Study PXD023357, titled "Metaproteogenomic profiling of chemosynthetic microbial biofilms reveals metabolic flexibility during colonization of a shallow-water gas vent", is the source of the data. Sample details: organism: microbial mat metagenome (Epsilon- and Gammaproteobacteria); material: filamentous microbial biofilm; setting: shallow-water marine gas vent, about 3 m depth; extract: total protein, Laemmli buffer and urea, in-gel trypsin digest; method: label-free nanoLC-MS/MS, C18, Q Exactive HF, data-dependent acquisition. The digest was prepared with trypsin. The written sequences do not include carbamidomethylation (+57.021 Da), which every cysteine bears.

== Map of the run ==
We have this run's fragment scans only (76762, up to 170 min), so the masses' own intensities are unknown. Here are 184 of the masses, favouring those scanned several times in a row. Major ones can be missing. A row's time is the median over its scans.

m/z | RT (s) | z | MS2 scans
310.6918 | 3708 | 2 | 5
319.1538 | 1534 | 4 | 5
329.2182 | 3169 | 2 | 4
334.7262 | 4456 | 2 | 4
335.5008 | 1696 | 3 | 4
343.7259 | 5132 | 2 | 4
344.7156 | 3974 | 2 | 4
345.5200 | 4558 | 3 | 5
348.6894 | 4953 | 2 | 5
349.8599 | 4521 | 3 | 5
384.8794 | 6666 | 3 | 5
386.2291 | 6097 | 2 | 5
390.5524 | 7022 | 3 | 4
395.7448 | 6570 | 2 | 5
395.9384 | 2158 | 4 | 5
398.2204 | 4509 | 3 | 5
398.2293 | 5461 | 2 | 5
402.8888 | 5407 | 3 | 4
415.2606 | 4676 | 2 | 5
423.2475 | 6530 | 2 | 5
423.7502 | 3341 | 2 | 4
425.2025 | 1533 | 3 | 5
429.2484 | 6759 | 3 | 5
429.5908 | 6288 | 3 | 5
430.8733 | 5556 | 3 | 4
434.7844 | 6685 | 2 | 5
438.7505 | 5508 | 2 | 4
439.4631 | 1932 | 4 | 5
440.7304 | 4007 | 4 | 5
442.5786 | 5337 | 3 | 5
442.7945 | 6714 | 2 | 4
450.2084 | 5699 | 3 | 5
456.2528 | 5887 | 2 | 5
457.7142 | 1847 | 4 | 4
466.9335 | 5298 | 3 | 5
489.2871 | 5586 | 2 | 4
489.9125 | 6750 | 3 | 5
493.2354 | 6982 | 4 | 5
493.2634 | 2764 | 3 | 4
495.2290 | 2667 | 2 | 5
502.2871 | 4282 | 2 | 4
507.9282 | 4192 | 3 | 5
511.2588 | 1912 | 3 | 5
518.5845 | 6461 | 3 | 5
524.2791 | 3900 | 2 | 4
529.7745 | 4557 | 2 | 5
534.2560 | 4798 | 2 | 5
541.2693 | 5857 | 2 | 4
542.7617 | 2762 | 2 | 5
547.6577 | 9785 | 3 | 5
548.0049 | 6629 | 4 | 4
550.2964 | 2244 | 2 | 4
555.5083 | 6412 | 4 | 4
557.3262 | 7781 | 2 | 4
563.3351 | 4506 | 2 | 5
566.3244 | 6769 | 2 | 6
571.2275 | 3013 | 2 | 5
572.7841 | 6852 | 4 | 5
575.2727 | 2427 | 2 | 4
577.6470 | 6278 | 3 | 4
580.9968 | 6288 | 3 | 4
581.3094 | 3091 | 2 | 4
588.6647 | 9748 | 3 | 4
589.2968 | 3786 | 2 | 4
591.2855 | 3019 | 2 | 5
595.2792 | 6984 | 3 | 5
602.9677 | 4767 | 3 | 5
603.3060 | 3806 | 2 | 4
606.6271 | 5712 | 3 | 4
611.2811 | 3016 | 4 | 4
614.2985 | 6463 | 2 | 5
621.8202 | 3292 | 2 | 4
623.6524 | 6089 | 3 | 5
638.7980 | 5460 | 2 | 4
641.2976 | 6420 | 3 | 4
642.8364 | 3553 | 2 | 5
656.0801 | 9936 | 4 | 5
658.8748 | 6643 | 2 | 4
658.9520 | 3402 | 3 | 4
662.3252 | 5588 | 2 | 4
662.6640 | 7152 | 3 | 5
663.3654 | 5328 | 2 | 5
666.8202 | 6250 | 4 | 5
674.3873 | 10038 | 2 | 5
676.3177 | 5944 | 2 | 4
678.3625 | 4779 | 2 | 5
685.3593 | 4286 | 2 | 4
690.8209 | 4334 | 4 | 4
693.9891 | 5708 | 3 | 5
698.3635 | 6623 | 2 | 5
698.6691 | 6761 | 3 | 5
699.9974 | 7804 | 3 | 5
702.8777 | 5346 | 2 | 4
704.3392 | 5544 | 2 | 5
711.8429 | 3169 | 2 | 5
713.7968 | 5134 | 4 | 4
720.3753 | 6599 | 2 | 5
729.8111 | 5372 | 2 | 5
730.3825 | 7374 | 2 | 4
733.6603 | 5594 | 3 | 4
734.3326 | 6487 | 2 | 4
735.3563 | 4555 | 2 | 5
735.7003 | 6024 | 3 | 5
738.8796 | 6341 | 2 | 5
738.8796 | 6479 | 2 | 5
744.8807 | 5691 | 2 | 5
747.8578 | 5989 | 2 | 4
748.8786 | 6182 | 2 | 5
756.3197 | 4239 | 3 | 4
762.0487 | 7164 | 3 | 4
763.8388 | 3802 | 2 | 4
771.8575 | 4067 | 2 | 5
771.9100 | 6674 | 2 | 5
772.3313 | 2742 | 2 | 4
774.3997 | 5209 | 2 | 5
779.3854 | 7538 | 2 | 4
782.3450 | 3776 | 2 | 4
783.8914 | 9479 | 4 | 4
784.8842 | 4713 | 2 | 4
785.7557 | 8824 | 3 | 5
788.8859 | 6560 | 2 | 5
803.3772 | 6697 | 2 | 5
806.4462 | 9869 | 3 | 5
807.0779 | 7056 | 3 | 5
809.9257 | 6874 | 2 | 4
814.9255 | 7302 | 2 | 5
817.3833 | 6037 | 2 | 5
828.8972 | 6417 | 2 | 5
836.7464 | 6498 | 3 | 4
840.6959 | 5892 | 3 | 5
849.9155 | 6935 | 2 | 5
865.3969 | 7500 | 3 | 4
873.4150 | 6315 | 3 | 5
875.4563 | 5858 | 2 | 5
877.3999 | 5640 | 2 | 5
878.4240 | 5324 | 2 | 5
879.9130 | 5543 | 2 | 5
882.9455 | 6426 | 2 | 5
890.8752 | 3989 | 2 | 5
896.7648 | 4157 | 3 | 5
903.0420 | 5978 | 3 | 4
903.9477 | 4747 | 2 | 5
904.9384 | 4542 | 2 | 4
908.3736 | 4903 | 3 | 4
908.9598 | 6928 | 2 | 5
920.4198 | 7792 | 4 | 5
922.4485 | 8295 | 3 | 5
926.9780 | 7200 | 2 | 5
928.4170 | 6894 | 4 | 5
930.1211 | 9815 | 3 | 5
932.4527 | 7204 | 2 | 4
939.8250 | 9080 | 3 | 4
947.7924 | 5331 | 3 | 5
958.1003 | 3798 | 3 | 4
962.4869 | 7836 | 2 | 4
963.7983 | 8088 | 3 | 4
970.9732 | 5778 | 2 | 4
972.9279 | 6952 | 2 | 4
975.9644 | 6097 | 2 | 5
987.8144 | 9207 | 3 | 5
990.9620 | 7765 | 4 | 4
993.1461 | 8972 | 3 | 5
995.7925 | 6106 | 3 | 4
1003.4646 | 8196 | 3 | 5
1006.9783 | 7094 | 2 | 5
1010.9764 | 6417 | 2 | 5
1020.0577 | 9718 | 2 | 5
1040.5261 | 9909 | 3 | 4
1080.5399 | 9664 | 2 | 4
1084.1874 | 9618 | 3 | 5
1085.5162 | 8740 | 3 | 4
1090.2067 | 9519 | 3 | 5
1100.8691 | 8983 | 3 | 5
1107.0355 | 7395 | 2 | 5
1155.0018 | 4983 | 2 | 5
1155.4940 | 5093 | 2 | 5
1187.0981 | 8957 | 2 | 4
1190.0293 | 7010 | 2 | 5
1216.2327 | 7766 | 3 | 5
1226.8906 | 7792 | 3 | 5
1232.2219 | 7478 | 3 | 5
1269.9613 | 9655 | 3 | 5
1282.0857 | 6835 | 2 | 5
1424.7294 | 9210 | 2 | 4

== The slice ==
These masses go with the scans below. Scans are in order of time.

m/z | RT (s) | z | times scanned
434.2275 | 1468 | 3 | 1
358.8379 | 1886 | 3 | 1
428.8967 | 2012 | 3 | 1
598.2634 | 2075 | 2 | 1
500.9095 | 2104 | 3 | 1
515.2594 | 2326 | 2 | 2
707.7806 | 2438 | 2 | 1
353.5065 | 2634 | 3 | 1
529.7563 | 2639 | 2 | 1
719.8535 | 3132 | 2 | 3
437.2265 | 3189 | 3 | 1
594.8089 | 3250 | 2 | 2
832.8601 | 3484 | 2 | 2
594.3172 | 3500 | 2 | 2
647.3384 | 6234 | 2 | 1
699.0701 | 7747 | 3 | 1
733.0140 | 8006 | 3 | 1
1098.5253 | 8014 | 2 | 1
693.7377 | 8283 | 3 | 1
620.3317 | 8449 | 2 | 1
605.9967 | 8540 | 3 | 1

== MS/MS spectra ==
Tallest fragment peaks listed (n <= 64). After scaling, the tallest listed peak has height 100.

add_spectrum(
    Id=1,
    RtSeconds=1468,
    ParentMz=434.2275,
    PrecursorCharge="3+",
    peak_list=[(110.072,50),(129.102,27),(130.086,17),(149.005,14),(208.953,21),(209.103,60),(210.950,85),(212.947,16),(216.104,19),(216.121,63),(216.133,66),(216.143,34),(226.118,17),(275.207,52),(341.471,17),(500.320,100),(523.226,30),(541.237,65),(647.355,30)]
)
Match: HATGSSIM[+15.9949]PQKK (confidence 90%)
Interpreted peaks: 110.072: immonium H, 129.102: y1-H2O+, 130.086: y1-NH3+, 209.103: b2+, 226.118: PQ internal, 275.207: y2+, 500.320: y4+, 523.226: b6-H2O+, 541.237: b6+, 647.355: y5+

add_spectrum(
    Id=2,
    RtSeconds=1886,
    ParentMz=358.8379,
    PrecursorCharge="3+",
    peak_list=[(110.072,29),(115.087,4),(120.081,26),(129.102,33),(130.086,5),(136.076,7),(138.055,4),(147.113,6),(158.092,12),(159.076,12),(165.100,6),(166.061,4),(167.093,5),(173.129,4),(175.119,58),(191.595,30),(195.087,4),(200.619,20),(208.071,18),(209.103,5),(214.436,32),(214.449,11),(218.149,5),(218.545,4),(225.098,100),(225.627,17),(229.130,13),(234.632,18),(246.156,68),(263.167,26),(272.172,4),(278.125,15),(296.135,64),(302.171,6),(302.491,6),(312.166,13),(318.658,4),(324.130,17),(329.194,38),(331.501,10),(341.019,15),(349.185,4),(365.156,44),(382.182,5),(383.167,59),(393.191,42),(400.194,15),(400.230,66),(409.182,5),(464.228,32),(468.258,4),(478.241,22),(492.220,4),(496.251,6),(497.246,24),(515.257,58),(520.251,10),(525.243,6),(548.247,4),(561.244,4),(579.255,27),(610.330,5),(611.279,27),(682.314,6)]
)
Match: SHASIDAM[+15.9949]AR (confidence 99%)
Interpreted peaks: 110.072: immonium H, 158.092: y1-NH3+, 159.076: AS internal, 175.119: y1+, 209.103: HA internal, 225.098: b2+, 229.130: y2-NH3+, 246.156: y2+, 278.125: b3-H2O+, 296.135: b3+, 329.194: y3-CH4SO+, 365.156: b4-H2O+, 383.167: b4+, 393.191: y3+, 400.230: y4-CH4SO+, 464.228: y4+, 468.258: a5+, 478.241: b5-H2O+, 496.251: b5+, 515.257: y5-CH4SO+, 561.244: y5-H2O+, 579.255: y5+, 611.279: b6+, 682.314: b7+

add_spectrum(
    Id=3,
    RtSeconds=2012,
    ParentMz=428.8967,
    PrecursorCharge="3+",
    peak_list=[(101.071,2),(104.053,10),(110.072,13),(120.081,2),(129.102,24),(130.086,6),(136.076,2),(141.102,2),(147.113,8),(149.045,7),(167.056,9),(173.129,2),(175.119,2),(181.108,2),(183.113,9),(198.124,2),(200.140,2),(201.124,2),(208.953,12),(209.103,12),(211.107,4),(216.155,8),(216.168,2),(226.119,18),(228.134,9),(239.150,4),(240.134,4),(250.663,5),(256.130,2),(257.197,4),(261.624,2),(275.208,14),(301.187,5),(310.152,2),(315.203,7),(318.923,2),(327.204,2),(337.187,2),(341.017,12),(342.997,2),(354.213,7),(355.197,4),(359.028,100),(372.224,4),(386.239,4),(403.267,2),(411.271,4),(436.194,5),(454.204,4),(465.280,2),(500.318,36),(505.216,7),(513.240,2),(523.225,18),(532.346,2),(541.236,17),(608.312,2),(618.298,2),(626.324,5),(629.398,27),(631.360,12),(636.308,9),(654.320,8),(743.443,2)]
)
Relative to scan 1, the neutral mass is about 15.99 Da lighter. Shared peaks include scan 1's b2+, b6+, y2+ and y4+. Moved by the same mass: that scan's y5+ to 631.360.
Match: HATGSSIMPQKK (confidence 99%)
Interpreted peaks: 101.071: immonium Q, 104.053: immonium M, 110.072: immonium H, 129.102: y1-H2O+, 130.086: y1-NH3+, 147.113: y1+, 181.108: a2+, 209.103: b2+, 250.663: y4++, 257.197: y2-H2O+, 275.208: y2+, 310.152: b3+, 354.213: PQK internal, 386.239: y3-NH3+, 403.267: y3+, 436.194: b5-H2O+, 454.204: b5+, 500.318: y4+, 513.240: a6+, 523.225: b6-H2O+, 541.236: b6+, 626.324: a7+, 631.360: y5+, 636.308: b7-H2O+, 654.320: b7+

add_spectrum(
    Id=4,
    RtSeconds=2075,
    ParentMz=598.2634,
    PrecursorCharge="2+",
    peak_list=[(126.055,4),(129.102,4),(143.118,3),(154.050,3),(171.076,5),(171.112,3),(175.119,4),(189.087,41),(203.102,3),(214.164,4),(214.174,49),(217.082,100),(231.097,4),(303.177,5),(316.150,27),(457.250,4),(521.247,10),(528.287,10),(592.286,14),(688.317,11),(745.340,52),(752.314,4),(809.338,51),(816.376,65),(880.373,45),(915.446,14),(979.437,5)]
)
Match: SEVAGCAM[+15.9949]AGAR (confidence 99%)
Interpreted peaks: 143.118: VA-CO internal, 171.112: VA internal, 175.119: y1+, 189.087: a2+, 217.082: b2+, 303.177: y3+, 316.150: b3+, 457.250: y5-CH4SO+, 521.247: y5+, 528.287: y6-CH4SO+, 592.286: y6+, 688.317: y7-CH4SO+, 745.340: y8-CH4SO+, 752.314: y7+, 809.338: y8+, 816.376: y9-CH4SO+, 880.373: y9+, 915.446: y10-CH4SO+, 979.437: y10+

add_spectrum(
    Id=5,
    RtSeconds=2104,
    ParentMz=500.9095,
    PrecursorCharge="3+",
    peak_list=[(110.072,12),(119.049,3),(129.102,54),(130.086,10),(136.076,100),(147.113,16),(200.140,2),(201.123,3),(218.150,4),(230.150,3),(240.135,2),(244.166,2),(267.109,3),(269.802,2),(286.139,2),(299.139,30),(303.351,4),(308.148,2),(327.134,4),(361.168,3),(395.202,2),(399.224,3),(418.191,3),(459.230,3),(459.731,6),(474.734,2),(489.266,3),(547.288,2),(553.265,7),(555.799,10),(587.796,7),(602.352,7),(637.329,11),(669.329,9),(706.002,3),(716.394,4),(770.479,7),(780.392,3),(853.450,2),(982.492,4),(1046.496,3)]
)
Match: YYKEHNLM[+15.9949]TSAK (confidence 99%)
Interpreted peaks: 110.072: immonium H, 129.102: y1-H2O+, 130.086: y1-NH3+, 136.076: immonium Y, 147.113: y1+, 200.140: y2-H2O+, 201.123: y2-NH3+, 218.150: y2+, 267.109: EH internal, 299.139: a2+, 327.134: b2+, 361.168: b5++, 395.202: KEH internal, 418.191: b6++, 459.230: y8++, 474.734: b7++, 489.266: y5-CH4SO+, 553.265: y5+, 555.799: y10-CH4SO++, 587.796: y10++, 602.352: y6-CH4SO+, 637.329: y11-CH4SO++, 669.329: y11++, 716.394: y7-CH4SO+, 780.392: y7+, 853.450: y8-CH4SO+, 982.492: y9-CH4SO+, 1046.496: y9+

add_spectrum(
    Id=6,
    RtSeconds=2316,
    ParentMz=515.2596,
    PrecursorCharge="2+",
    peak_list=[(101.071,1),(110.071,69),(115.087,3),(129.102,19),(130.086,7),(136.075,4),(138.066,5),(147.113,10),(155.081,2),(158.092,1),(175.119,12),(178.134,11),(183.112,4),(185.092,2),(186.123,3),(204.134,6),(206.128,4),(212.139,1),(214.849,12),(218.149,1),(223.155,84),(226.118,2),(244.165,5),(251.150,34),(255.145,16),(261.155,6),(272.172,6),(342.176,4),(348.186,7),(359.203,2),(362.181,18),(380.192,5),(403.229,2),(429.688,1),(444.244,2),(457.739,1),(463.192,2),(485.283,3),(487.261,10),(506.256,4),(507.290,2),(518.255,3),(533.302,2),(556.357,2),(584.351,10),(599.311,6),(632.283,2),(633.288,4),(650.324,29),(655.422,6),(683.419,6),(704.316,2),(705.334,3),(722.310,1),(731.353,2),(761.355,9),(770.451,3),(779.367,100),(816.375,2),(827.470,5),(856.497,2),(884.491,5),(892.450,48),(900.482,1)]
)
Match: HIEYGASPR (confidence 99%)
Interpreted peaks: 110.071: immonium H, 136.075: immonium Y, 158.092: y1-NH3+, 175.119: y1+, 185.092: SP internal, 223.155: a2+, 251.150: b2+, 255.145: y2-NH3+, 272.172: y2+, 342.176: y3-NH3+, 359.203: y3+, 362.181: b3-H2O+, 380.192: b3+, 487.261: y5+, 506.256: p-H2O++, 650.324: y6+, 761.355: y7-H2O+, 779.367: y7+, 892.450: y8+

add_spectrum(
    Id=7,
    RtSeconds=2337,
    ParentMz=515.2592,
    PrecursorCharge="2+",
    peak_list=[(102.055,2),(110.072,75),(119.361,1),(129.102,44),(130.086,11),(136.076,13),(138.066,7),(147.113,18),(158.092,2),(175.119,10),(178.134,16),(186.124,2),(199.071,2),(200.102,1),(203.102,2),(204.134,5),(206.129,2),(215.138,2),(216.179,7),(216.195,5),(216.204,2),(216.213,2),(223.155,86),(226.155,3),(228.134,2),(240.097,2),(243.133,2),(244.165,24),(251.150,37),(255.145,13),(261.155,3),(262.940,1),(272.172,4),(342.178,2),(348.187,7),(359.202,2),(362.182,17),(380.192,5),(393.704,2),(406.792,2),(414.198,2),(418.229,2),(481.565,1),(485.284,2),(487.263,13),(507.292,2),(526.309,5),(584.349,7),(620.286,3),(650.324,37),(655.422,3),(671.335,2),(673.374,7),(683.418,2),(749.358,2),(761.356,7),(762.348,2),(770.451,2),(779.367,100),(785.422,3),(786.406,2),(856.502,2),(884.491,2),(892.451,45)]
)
The same precursor as scan 6 and at about the same time. The peaks in common include scan 6's b3+, y1+, y2+, y3+, y5+, y6+, y7+ and y8+.
Match: HIEYGASPR (confidence 99%)
Interpreted peaks: 102.055: immonium E, 110.072: immonium H, 136.076: immonium Y, 158.092: y1-NH3+, 175.119: y1+, 215.138: IE-CO internal, 223.155: a2+, 243.133: IE internal, 251.150: b2+, 255.145: y2-NH3+, 272.172: y2+, 342.178: y3-NH3+, 359.202: y3+, 362.182: b3-H2O+, 380.192: b3+, 487.263: y5+, 650.324: y6+, 761.356: y7-H2O+, 762.348: y7-NH3+, 779.367: y7+, 892.451: y8+

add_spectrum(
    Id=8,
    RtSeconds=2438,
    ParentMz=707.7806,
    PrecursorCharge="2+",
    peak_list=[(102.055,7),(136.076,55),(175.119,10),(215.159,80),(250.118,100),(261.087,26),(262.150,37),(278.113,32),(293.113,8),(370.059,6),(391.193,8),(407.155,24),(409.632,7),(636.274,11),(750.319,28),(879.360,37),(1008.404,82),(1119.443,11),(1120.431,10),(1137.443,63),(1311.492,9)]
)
Match: EFEEENNMESR as its M+1 isotope (confidence 90%)
Interpreted peaks: 102.055: a1+, 175.119: y1+, 262.150: y2+, 391.193: y3+, 636.274: y5+, 750.319: y6+, 879.360: y7+, 1008.404: y8+, 1119.443: y9-H2O+, 1137.443: y9+

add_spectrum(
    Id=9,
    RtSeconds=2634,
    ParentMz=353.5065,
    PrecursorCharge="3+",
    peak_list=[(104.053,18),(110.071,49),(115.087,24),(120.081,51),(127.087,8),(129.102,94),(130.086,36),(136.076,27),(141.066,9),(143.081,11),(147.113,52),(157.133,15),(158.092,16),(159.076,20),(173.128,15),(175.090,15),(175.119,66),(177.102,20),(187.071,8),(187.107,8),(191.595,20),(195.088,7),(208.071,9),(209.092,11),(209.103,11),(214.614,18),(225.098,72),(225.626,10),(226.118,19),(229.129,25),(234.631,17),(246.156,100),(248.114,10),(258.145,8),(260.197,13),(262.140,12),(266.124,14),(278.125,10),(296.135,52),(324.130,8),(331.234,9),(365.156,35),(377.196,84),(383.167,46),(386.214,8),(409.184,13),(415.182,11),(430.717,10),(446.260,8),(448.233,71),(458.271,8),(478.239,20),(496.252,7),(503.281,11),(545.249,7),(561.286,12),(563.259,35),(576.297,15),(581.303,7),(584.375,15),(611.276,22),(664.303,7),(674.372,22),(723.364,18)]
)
Relative to scan 2, this peptide measures about 15.99 Da lighter. Shared peaks include that scan's b2+, b3+, b4+, b5+, b6+, y1+ and y2+. Moved by the same mass: scan 2's y3+ to 377.196, y4+ to 448.233, y5+ to 563.259.
Match: SHASIDAMAR (confidence 99%)
Interpreted peaks: 104.053: immonium M, 110.071: immonium H, 141.066: AS-H2O internal, 158.092: y1-NH3+, 159.076: AS internal, 175.119: y1+, 187.071: DA internal, 209.103: HA internal, 225.098: b2+, 229.129: y2-NH3+, 246.156: y2+, 278.125: b3-H2O+, 296.135: b3+, 365.156: b4-H2O+, 377.196: y3+, 383.167: b4+, 448.233: y4+, 478.239: b5-H2O+, 496.252: b5+, 545.249: y5-H2O+, 563.259: y5+, 611.276: b6+, 664.303: b7-H2O+

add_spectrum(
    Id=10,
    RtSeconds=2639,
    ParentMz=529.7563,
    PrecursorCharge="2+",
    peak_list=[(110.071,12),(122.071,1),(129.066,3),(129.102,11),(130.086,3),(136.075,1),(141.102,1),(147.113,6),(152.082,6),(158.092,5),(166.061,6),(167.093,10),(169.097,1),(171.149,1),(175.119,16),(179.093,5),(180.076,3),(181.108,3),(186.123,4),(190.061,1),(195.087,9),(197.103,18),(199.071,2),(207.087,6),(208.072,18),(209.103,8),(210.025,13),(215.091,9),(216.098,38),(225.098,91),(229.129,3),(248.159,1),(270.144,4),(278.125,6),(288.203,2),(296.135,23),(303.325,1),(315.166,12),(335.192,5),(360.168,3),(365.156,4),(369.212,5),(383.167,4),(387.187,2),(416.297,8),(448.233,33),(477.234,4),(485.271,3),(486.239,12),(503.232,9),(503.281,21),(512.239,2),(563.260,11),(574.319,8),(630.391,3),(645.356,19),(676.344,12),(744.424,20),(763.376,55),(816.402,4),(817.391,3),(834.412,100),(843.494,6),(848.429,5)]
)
Same neutral mass as scan 9, in a different charge state and at about the same time. The peaks in common include scan 9's b2+, b3+, b4+, y1+, y4+ and y5+.
Match: SHASIDAMAR (confidence 99%)
Interpreted peaks: 110.071: immonium H, 158.092: y1-NH3+, 175.119: y1+, 181.108: HA-CO internal, 197.103: a2+, 207.087: b2-H2O+, 209.103: HA internal, 225.098: b2+, 229.129: y2-NH3+, 278.125: b3-H2O+, 296.135: b3+, 360.168: y3-NH3+, 365.156: b4-H2O+, 383.167: b4+, 387.187: ASID internal, 448.233: y4+, 477.234: y9-H2O++, 486.239: y9++, 563.260: y5+, 676.344: y6+, 763.376: y7+, 816.402: y8-H2O+, 817.391: y8-NH3+, 834.412: y8+

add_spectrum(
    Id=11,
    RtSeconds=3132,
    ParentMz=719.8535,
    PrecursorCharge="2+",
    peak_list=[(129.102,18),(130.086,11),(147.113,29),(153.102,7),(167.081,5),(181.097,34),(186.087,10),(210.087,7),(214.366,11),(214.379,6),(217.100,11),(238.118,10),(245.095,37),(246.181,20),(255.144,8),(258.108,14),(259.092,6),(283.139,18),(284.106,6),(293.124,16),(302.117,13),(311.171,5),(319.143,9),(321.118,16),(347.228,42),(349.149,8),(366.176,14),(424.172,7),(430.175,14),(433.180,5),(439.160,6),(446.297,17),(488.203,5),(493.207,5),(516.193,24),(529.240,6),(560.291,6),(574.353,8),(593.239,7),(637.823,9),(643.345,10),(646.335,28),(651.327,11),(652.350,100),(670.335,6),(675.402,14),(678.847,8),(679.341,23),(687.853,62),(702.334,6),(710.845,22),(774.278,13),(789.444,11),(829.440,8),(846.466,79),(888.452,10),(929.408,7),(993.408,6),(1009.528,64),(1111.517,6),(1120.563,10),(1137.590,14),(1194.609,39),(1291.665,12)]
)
Match: M[+15.9949]PGQYGNTQVTVK (confidence 99%)
Interpreted peaks: 129.102: y1-H2O+, 130.086: y1-NH3+, 147.113: y1+, 181.097: b2-CH4SO+, 186.087: GQ internal, 217.100: a2+, 238.118: b3-CH4SO+, 245.095: b2+, 246.181: y2+, 283.139: PGQ internal, 284.106: b3-H2O+, 302.117: b3+, 347.228: y3+, 349.149: GQY internal, 366.176: b4-CH4SO+, 430.175: b4+, 446.297: y4+, 529.240: b5-CH4SO+, 560.291: y10-H2O++, 574.353: y5+, 593.239: b5+, 637.823: y12-NH3++, 646.335: y12++, 675.402: y6+, 687.853: p-CH4SO++, 710.845: p-H2O++, 789.444: y7+, 829.440: y8-NH3+, 846.466: y8+, 929.408: b9-CH4SO+, 993.408: b9+, 1009.528: y9+, 1120.563: y10-NH3+, 1137.590: y10+, 1194.609: y11+, 1291.665: y12+

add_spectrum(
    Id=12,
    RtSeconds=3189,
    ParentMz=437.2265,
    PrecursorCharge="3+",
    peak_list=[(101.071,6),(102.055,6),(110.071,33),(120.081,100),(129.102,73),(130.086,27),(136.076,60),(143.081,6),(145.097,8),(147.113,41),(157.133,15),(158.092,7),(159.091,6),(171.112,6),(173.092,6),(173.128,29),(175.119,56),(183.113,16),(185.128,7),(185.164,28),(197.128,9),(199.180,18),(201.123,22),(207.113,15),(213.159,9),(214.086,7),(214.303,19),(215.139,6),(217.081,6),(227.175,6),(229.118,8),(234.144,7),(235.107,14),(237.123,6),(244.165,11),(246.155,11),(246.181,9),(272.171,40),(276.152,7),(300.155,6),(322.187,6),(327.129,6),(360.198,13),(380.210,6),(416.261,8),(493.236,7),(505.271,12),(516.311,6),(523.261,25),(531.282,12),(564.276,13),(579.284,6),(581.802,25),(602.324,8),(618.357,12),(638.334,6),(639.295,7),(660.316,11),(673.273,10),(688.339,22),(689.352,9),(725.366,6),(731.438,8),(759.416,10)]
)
Match: FTRPEGVYNAR (confidence 99%)
Interpreted peaks: 102.055: immonium E, 120.081: immonium F, 136.076: immonium Y, 158.092: y1-NH3+, 175.119: y1+, 246.155: y2+, 360.198: y3+, 523.261: y4+, 531.282: y9++, 581.802: y10++, 688.339: b6+

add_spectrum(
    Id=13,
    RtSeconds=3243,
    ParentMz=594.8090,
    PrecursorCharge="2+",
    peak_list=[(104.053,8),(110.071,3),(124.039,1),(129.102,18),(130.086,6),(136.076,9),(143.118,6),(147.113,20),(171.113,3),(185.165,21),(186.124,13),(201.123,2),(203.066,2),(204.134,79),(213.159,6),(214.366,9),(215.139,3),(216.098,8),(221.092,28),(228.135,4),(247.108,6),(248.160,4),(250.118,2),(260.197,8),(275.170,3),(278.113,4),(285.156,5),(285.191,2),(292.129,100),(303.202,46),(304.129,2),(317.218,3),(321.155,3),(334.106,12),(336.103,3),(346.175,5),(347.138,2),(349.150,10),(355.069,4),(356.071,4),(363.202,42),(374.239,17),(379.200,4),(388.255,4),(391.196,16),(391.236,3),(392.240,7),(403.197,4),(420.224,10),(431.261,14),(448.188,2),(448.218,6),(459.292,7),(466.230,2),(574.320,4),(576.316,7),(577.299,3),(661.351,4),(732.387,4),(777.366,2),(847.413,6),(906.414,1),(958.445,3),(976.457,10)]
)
Match: VIEDASN[+0.9840]ALGAK (confidence 99%)
Interpreted peaks: 129.102: y1-H2O+, 130.086: y1-NH3+, 147.113: y1+, 185.165: a2+, 201.123: y2-NH3+, 213.159: b2+, 275.170: y3+, 388.255: y4+, 459.292: y5+, 574.320: y6+, 661.351: y7+, 732.387: y8+, 847.413: y9+, 958.445: y10-H2O+, 976.457: y10+

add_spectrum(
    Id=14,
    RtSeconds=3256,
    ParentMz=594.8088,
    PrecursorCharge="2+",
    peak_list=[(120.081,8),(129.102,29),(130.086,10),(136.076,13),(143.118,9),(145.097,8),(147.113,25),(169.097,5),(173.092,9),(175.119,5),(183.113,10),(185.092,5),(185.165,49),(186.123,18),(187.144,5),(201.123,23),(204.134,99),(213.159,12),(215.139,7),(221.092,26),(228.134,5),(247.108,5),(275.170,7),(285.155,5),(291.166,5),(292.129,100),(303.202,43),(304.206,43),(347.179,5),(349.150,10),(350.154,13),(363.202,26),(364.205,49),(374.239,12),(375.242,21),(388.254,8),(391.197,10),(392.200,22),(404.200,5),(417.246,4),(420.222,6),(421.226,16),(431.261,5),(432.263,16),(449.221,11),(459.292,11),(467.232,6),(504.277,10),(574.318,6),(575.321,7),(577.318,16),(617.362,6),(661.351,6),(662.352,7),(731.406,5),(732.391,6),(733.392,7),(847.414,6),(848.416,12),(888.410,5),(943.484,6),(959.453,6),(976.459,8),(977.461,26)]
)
The same precursor as scan 13 and at about the same time. Shared peaks include scan 13's y3+, y4+, y5+, y6+, y7+, y8+, y9+ and y10+.
Match: VIEDASN[+0.9840]ALGAK (confidence 98%)
Interpreted peaks: 129.102: y1-H2O+, 130.086: y1-NH3+, 147.113: y1+, 185.165: a2+, 201.123: y2-NH3+, 213.159: b2+, 275.170: y3+, 388.254: y4+, 459.292: y5+, 574.318: y6+, 661.351: y7+, 732.391: y8+, 847.414: y9+, 976.459: y10+

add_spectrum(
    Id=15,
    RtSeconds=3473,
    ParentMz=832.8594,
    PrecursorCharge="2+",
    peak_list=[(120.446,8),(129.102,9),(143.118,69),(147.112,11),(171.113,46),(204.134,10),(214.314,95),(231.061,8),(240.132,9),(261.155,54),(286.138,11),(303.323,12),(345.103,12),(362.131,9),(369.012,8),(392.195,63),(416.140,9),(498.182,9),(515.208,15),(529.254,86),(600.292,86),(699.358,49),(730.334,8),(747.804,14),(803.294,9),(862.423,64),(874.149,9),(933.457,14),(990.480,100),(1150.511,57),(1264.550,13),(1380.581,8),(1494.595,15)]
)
Match: none found

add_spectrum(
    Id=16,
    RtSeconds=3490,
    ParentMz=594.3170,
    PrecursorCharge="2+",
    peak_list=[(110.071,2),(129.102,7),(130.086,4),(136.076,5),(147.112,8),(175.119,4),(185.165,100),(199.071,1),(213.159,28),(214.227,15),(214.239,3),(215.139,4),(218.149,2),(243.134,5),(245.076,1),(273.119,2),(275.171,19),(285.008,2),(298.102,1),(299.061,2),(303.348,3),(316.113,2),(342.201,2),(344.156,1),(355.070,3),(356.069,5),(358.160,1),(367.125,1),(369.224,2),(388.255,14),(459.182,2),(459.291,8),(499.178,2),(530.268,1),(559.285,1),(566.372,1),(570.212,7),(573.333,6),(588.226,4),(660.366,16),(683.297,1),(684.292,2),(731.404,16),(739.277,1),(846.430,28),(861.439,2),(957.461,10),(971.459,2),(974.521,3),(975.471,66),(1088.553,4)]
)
Against scan 14, the neutral mass is about 0.98 Da lighter. Recurring here: scan 14's b2+, y1+, y3+, y4+ and y5+. Moved by the same mass: scan 14's y6+ to 573.333, y7+ to 660.366, y8+ to 731.404, y9+ to 846.430, y10+ to 975.471.
Match: VIEDASNALGAK (confidence 99%)
Interpreted peaks: 129.102: y1-H2O+, 130.086: y1-NH3+, 147.112: y1+, 185.165: a2+, 213.159: b2+, 215.139: IE-CO internal, 218.149: y2+, 243.134: IE internal, 245.076: ED internal, 273.119: ASN internal, 275.171: y3+, 298.102: EDA-H2O internal, 316.113: EDA internal, 342.201: b3+, 344.156: ASNA internal, 358.160: IED internal, 388.255: y4+, 459.291: y5+, 573.333: y6+, 660.366: y7+, 731.404: y8+, 846.430: y9+, 957.461: y10-H2O+, 975.471: y10+, 1088.553: y11+

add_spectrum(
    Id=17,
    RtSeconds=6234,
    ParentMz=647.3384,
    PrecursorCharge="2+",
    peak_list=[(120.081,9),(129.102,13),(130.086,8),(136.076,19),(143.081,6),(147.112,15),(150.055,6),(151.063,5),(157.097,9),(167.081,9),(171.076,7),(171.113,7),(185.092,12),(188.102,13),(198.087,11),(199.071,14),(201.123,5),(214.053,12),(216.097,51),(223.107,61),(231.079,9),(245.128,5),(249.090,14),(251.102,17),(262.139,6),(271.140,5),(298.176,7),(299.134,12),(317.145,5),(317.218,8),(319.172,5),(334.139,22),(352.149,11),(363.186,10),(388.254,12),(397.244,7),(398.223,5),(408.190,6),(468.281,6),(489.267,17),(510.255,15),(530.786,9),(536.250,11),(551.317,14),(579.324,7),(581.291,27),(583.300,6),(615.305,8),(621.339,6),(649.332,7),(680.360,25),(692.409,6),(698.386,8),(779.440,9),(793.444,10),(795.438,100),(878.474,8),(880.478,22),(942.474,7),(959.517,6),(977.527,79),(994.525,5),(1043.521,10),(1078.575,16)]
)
Match: NTTPSIVAFTDK (confidence 99%)
Interpreted peaks: 120.081: immonium F, 129.102: y1-H2O+, 130.086: y1-NH3+, 147.112: y1+, 157.097: PS-CO internal, 167.081: PS-H2O internal, 171.113: VA internal, 185.092: PS internal, 188.102: a2+, 198.087: b2-H2O+, 199.071: b2-NH3+, 201.123: SI internal, 216.097: b2+, 262.139: y2+, 298.176: PSI internal, 299.134: b3-H2O+, 317.145: b3+, 363.186: y3+, 397.244: PSIV internal, 468.281: PSIVA internal, 489.267: y9++, 510.255: y4+, 530.786: y10-H2O++, 581.291: y5+, 680.360: y6+, 793.444: y7+, 880.478: y8+, 959.517: y9-H2O+, 977.527: y9+, 1078.575: y10+
Probable second peptide in the scan: SYTM[+15.9949]PFYAGIK, 2+, precursor 647.31. Ions: 251.102: b2+, 317.218: y3+, 352.149: b3+, 388.254: y4+, 551.317: y5+, 698.386: y6+, 795.438: y7+, 942.474: y8+, 1043.521: y9+

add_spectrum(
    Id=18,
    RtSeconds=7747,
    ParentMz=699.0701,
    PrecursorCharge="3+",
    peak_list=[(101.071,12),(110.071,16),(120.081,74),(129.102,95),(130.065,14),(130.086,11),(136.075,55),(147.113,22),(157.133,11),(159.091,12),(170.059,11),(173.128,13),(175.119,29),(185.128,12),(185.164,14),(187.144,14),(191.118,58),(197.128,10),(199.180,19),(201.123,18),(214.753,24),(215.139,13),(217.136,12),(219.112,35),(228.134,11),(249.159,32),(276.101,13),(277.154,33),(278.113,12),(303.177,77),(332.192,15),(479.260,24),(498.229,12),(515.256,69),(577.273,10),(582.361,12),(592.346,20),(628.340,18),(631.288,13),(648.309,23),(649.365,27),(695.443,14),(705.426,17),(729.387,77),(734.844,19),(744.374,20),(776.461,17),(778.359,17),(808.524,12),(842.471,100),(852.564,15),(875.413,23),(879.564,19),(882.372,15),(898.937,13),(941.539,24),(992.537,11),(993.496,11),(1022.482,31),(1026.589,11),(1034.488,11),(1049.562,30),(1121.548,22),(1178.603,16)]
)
Match: LLKPSGVLAM[+15.9949]QVITIPDQR (confidence 99%)
Interpreted peaks: 101.071: immonium Q, 175.119: y1+, 199.180: a2+, 303.177: y2+, 498.229: y4-NH3+, 515.256: y4+, 628.340: y5+, 695.443: b7+, 729.387: y6+, 808.524: b8+, 842.471: y7+, 879.564: b9+, 941.539: y8+, 1026.589: b10+

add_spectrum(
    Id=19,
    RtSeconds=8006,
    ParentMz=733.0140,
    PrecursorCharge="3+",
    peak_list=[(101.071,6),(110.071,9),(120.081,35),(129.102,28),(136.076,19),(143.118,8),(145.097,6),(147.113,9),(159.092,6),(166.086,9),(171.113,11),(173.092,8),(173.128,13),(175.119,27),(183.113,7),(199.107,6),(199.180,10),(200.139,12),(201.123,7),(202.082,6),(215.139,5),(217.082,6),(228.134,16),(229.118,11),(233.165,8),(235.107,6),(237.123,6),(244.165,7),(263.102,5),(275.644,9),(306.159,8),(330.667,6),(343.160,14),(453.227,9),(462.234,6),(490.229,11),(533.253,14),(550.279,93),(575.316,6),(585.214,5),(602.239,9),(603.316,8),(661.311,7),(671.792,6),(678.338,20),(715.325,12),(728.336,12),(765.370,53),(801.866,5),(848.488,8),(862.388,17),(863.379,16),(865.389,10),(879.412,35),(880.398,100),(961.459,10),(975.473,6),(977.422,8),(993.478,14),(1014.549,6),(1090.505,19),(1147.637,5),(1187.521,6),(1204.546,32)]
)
Match: GGLDFLKDDENIN[+0.9840]SQPFMR (confidence 98%)
Interpreted peaks: 101.071: immonium Q, 120.081: immonium F, 143.118: GL-CO internal, 171.113: GL internal, 175.119: y1+, 200.139: a3+, 201.123: LD-CO internal, 228.134: b3+, 229.118: LD internal, 235.107: DF-CO internal, 263.102: DF internal, 275.644: y4++, 306.159: y2+, 343.160: b4+, 453.227: y3+, 462.234: a5+, 490.229: b5+, 533.253: y4-NH3+, 550.279: y4+, 575.316: a6+, 603.316: b6+, 661.311: y5-NH3+, 678.338: y5+, 765.370: y6+, 862.388: y7-H2O+, 880.398: y7+, 961.459: b9+, 975.473: y8-H2O+, 993.478: y8+, 1090.505: b10+, 1187.521: b11-NH3+, 1204.546: b11+

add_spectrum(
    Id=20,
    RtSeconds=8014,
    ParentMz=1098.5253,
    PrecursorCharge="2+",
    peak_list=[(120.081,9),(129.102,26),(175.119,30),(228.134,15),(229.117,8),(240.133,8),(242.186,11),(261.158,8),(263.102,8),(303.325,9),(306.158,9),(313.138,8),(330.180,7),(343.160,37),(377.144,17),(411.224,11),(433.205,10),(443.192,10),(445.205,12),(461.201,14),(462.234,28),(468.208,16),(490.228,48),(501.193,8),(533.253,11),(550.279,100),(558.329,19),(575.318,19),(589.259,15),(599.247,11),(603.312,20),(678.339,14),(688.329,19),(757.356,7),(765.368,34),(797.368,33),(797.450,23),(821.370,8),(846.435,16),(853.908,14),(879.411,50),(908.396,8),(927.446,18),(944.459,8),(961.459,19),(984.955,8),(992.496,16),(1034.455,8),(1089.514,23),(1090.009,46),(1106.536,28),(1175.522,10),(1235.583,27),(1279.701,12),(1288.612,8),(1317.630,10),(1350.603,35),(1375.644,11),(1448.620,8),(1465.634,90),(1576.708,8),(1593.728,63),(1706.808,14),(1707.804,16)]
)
Compared with scan 19, the neutral mass is about 0.98 Da lighter. The peaks in common include scan 19's b5+, b6+, b9+, y1+, y2+, y4+, y5+ and y6+. Moved by the same mass: that scan's y7+ to 879.411, y8+ to 992.496.
Match: GGLDFLKDDENINSQPFMR (confidence 99%)
Interpreted peaks: 120.081: immonium F, 175.119: y1+, 228.134: b3+, 229.117: LD internal, 242.186: LK internal, 261.158: FL internal, 263.102: DF internal, 306.158: y2+, 343.160: b4+, 433.205: GLDF internal, 462.234: a5+, 490.228: b5+, 533.253: y4-NH3+, 550.279: y4+, 575.318: a6+, 603.312: b6+, 678.339: y5+, 765.368: y6+, 797.368: y13++, 846.435: b8+, 853.908: y14++, 879.411: y7+, 927.446: y15++, 961.459: b9+, 984.955: y16++, 992.496: y8+, 1089.514: p-H2O++, 1090.009: p-NH3++, 1106.536: y9+, 1235.583: y10+, 1317.630: b12+, 1350.603: y11+, 1448.620: y12-NH3+, 1465.634: y12+, 1576.708: y13-NH3+, 1593.728: y13+, 1706.808: y14+, 1707.804: y14+ iso1

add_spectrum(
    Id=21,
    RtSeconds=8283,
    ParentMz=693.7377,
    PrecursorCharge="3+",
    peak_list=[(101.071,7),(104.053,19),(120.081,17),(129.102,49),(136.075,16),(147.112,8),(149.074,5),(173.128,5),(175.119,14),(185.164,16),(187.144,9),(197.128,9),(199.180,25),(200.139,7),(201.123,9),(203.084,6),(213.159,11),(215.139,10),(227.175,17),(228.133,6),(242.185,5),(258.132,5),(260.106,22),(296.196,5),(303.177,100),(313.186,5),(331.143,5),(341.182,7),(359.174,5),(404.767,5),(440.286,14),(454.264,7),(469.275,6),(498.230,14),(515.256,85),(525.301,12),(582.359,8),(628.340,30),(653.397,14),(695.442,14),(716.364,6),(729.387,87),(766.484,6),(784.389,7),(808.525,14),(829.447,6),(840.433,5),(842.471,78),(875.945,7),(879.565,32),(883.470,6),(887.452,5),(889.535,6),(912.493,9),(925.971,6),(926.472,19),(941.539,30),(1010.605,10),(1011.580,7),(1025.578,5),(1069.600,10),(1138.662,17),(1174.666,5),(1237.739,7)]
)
Compared with scan 18, the neutral mass is about 16.00 Da lighter. Recurring here: that scan's b9+, y1+, y2+, y4+, y5+, y6+, y7+ and y8+. Shifted by that mass: scan 18's b10+ to 1010.605.
Match: LLKPSGVLAMQVITIPDQR (confidence 99%)
Interpreted peaks: 101.071: immonium Q, 104.053: immonium M, 175.119: y1+, 185.164: VL-CO internal, 187.144: IT-CO internal, 197.128: IT-H2O internal, 199.180: a2+, 200.139: QV-CO internal, 203.084: AM internal, 213.159: VL internal, 215.139: IT internal, 227.175: b2+, 228.133: QV internal, 242.185: LK internal, 258.132: y4++, 260.106: MQ internal, 303.177: y2+, 313.186: KPS internal, 331.143: AMQ internal, 341.182: PSGV internal, 359.174: MQV internal, 404.767: b8++, 440.286: b9++, 454.264: PSGVL internal, 498.230: y4-NH3+, 515.256: y4+, 525.301: PSGVLA internal, 628.340: y5+, 695.442: b7+, 729.387: y6+, 808.525: b8+, 842.471: y7+, 879.565: b9+, 941.539: y8+, 1010.605: b10+, 1069.600: y9+, 1138.662: b11+, 1237.739: b12+

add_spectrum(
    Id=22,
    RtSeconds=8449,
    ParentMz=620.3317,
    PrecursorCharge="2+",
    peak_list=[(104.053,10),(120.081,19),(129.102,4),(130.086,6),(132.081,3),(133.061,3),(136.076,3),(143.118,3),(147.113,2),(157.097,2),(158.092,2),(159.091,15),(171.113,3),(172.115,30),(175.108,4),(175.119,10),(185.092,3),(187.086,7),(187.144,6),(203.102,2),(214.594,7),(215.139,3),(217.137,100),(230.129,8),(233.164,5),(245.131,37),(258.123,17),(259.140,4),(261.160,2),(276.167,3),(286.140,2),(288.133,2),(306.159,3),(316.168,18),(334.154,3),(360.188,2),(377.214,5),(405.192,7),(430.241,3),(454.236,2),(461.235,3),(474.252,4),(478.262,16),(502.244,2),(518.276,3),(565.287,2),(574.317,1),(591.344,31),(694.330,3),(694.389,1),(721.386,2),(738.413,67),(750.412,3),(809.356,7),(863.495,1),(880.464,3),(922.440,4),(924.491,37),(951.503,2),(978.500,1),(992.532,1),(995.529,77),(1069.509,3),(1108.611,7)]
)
Match: MIAWFITTTR (confidence 99%)
Interpreted peaks: 104.053: immonium M, 120.081: immonium F, 158.092: y1-NH3+, 159.091: immonium W, 175.108: TT-CO internal, 175.119: y1+, 185.092: TT-H2O internal, 187.144: IT-CO internal, 203.102: TT internal, 215.139: IT internal, 217.137: a2+, 230.129: AW-CO internal, 233.164: FI-CO internal, 245.131: b2+, 258.123: AW internal, 259.140: y2-NH3+, 261.160: FI internal, 276.167: y2+, 306.159: WF-CO internal, 316.168: b3+, 334.154: WF internal, 360.188: y3-NH3+, 377.214: y3+, 405.192: AWF internal, 454.236: y7-NH3++, 461.235: y4-NH3+, 474.252: a4+, 478.262: y4+, 502.244: b4+, 518.276: IAWF internal, 574.317: y5-NH3+, 591.344: y5+, 721.386: y6-NH3+, 738.413: y6+, 924.491: y7+, 978.500: y8-NH3+, 995.529: y8+, 1108.611: y9+

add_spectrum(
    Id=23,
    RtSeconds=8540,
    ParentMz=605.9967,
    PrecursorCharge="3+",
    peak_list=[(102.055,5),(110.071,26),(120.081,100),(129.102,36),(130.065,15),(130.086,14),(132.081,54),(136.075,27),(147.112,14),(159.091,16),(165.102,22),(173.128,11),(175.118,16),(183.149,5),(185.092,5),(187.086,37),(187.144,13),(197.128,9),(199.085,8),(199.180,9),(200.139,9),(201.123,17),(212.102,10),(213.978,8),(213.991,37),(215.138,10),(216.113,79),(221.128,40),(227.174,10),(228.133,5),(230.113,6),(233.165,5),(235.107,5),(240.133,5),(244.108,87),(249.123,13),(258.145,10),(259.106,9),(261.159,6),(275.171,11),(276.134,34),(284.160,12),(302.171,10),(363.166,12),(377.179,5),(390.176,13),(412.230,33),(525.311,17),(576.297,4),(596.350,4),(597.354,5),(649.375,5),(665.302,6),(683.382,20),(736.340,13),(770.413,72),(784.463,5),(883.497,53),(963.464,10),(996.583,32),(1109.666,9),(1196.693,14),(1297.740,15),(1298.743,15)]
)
Match: GWFQTSLLLSSAIHQK (confidence 99%)
Interpreted peaks: 110.071: immonium H, 120.081: immonium F, 129.102: y1-H2O+, 130.086: y1-NH3+, 147.112: y1+, 159.091: immonium W, 173.128: SL-CO internal, 199.180: LL-CO internal, 201.123: SL internal, 212.102: QT-H2O internal, 216.113: a2+, 227.174: LL internal, 230.113: QT internal, 244.108: b2+, 258.145: y2-NH3+, 275.171: y2+, 276.134: FQ internal, 284.160: TSL-H2O internal, 302.171: TSL internal, 377.179: FQT internal, 412.230: y3+, 525.311: y4+, 596.350: y5+, 649.375: y12++, 683.382: y6+, 770.413: y7+, 883.497: y8+, 996.583: y9+, 1109.666: y10+, 1196.693: y11+, 1297.740: y12+, 1298.743: y12+ iso1

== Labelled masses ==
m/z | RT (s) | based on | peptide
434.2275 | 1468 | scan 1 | HATGSSIM[+15.9949]PQKK
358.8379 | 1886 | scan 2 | SHASIDAM[+15.9949]AR
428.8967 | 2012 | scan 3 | HATGSSIMPQKK
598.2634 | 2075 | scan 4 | SEVAGCAM[+15.9949]AGAR
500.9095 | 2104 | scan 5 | YYKEHNLM[+15.9949]TSAK
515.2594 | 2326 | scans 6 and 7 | HIEYGASPR
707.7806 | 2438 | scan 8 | EFEEENNMESR as its M+1 isotope
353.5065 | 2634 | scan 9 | SHASIDAMAR
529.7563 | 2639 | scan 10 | SHASIDAMAR
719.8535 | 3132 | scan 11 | M[+15.9949]PGQYGNTQVTVK
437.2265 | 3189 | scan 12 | FTRPEGVYNAR
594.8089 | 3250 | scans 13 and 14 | VIEDASN[+0.9840]ALGAK
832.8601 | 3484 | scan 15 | unknown
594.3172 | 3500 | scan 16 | VIEDASNALGAK
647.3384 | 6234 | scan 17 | NTTPSIVAFTDK
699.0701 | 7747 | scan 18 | LLKPSGVLAM[+15.9949]QVITIPDQR
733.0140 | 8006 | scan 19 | GGLDFLKDDENIN[+0.9840]SQPFMR
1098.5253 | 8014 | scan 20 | GGLDFLKDDENINSQPFMR
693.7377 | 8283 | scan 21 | LLKPSGVLAMQVITIPDQR
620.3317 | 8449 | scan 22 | MIAWFITTTR
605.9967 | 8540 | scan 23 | GWFQTSLLLSSAIHQK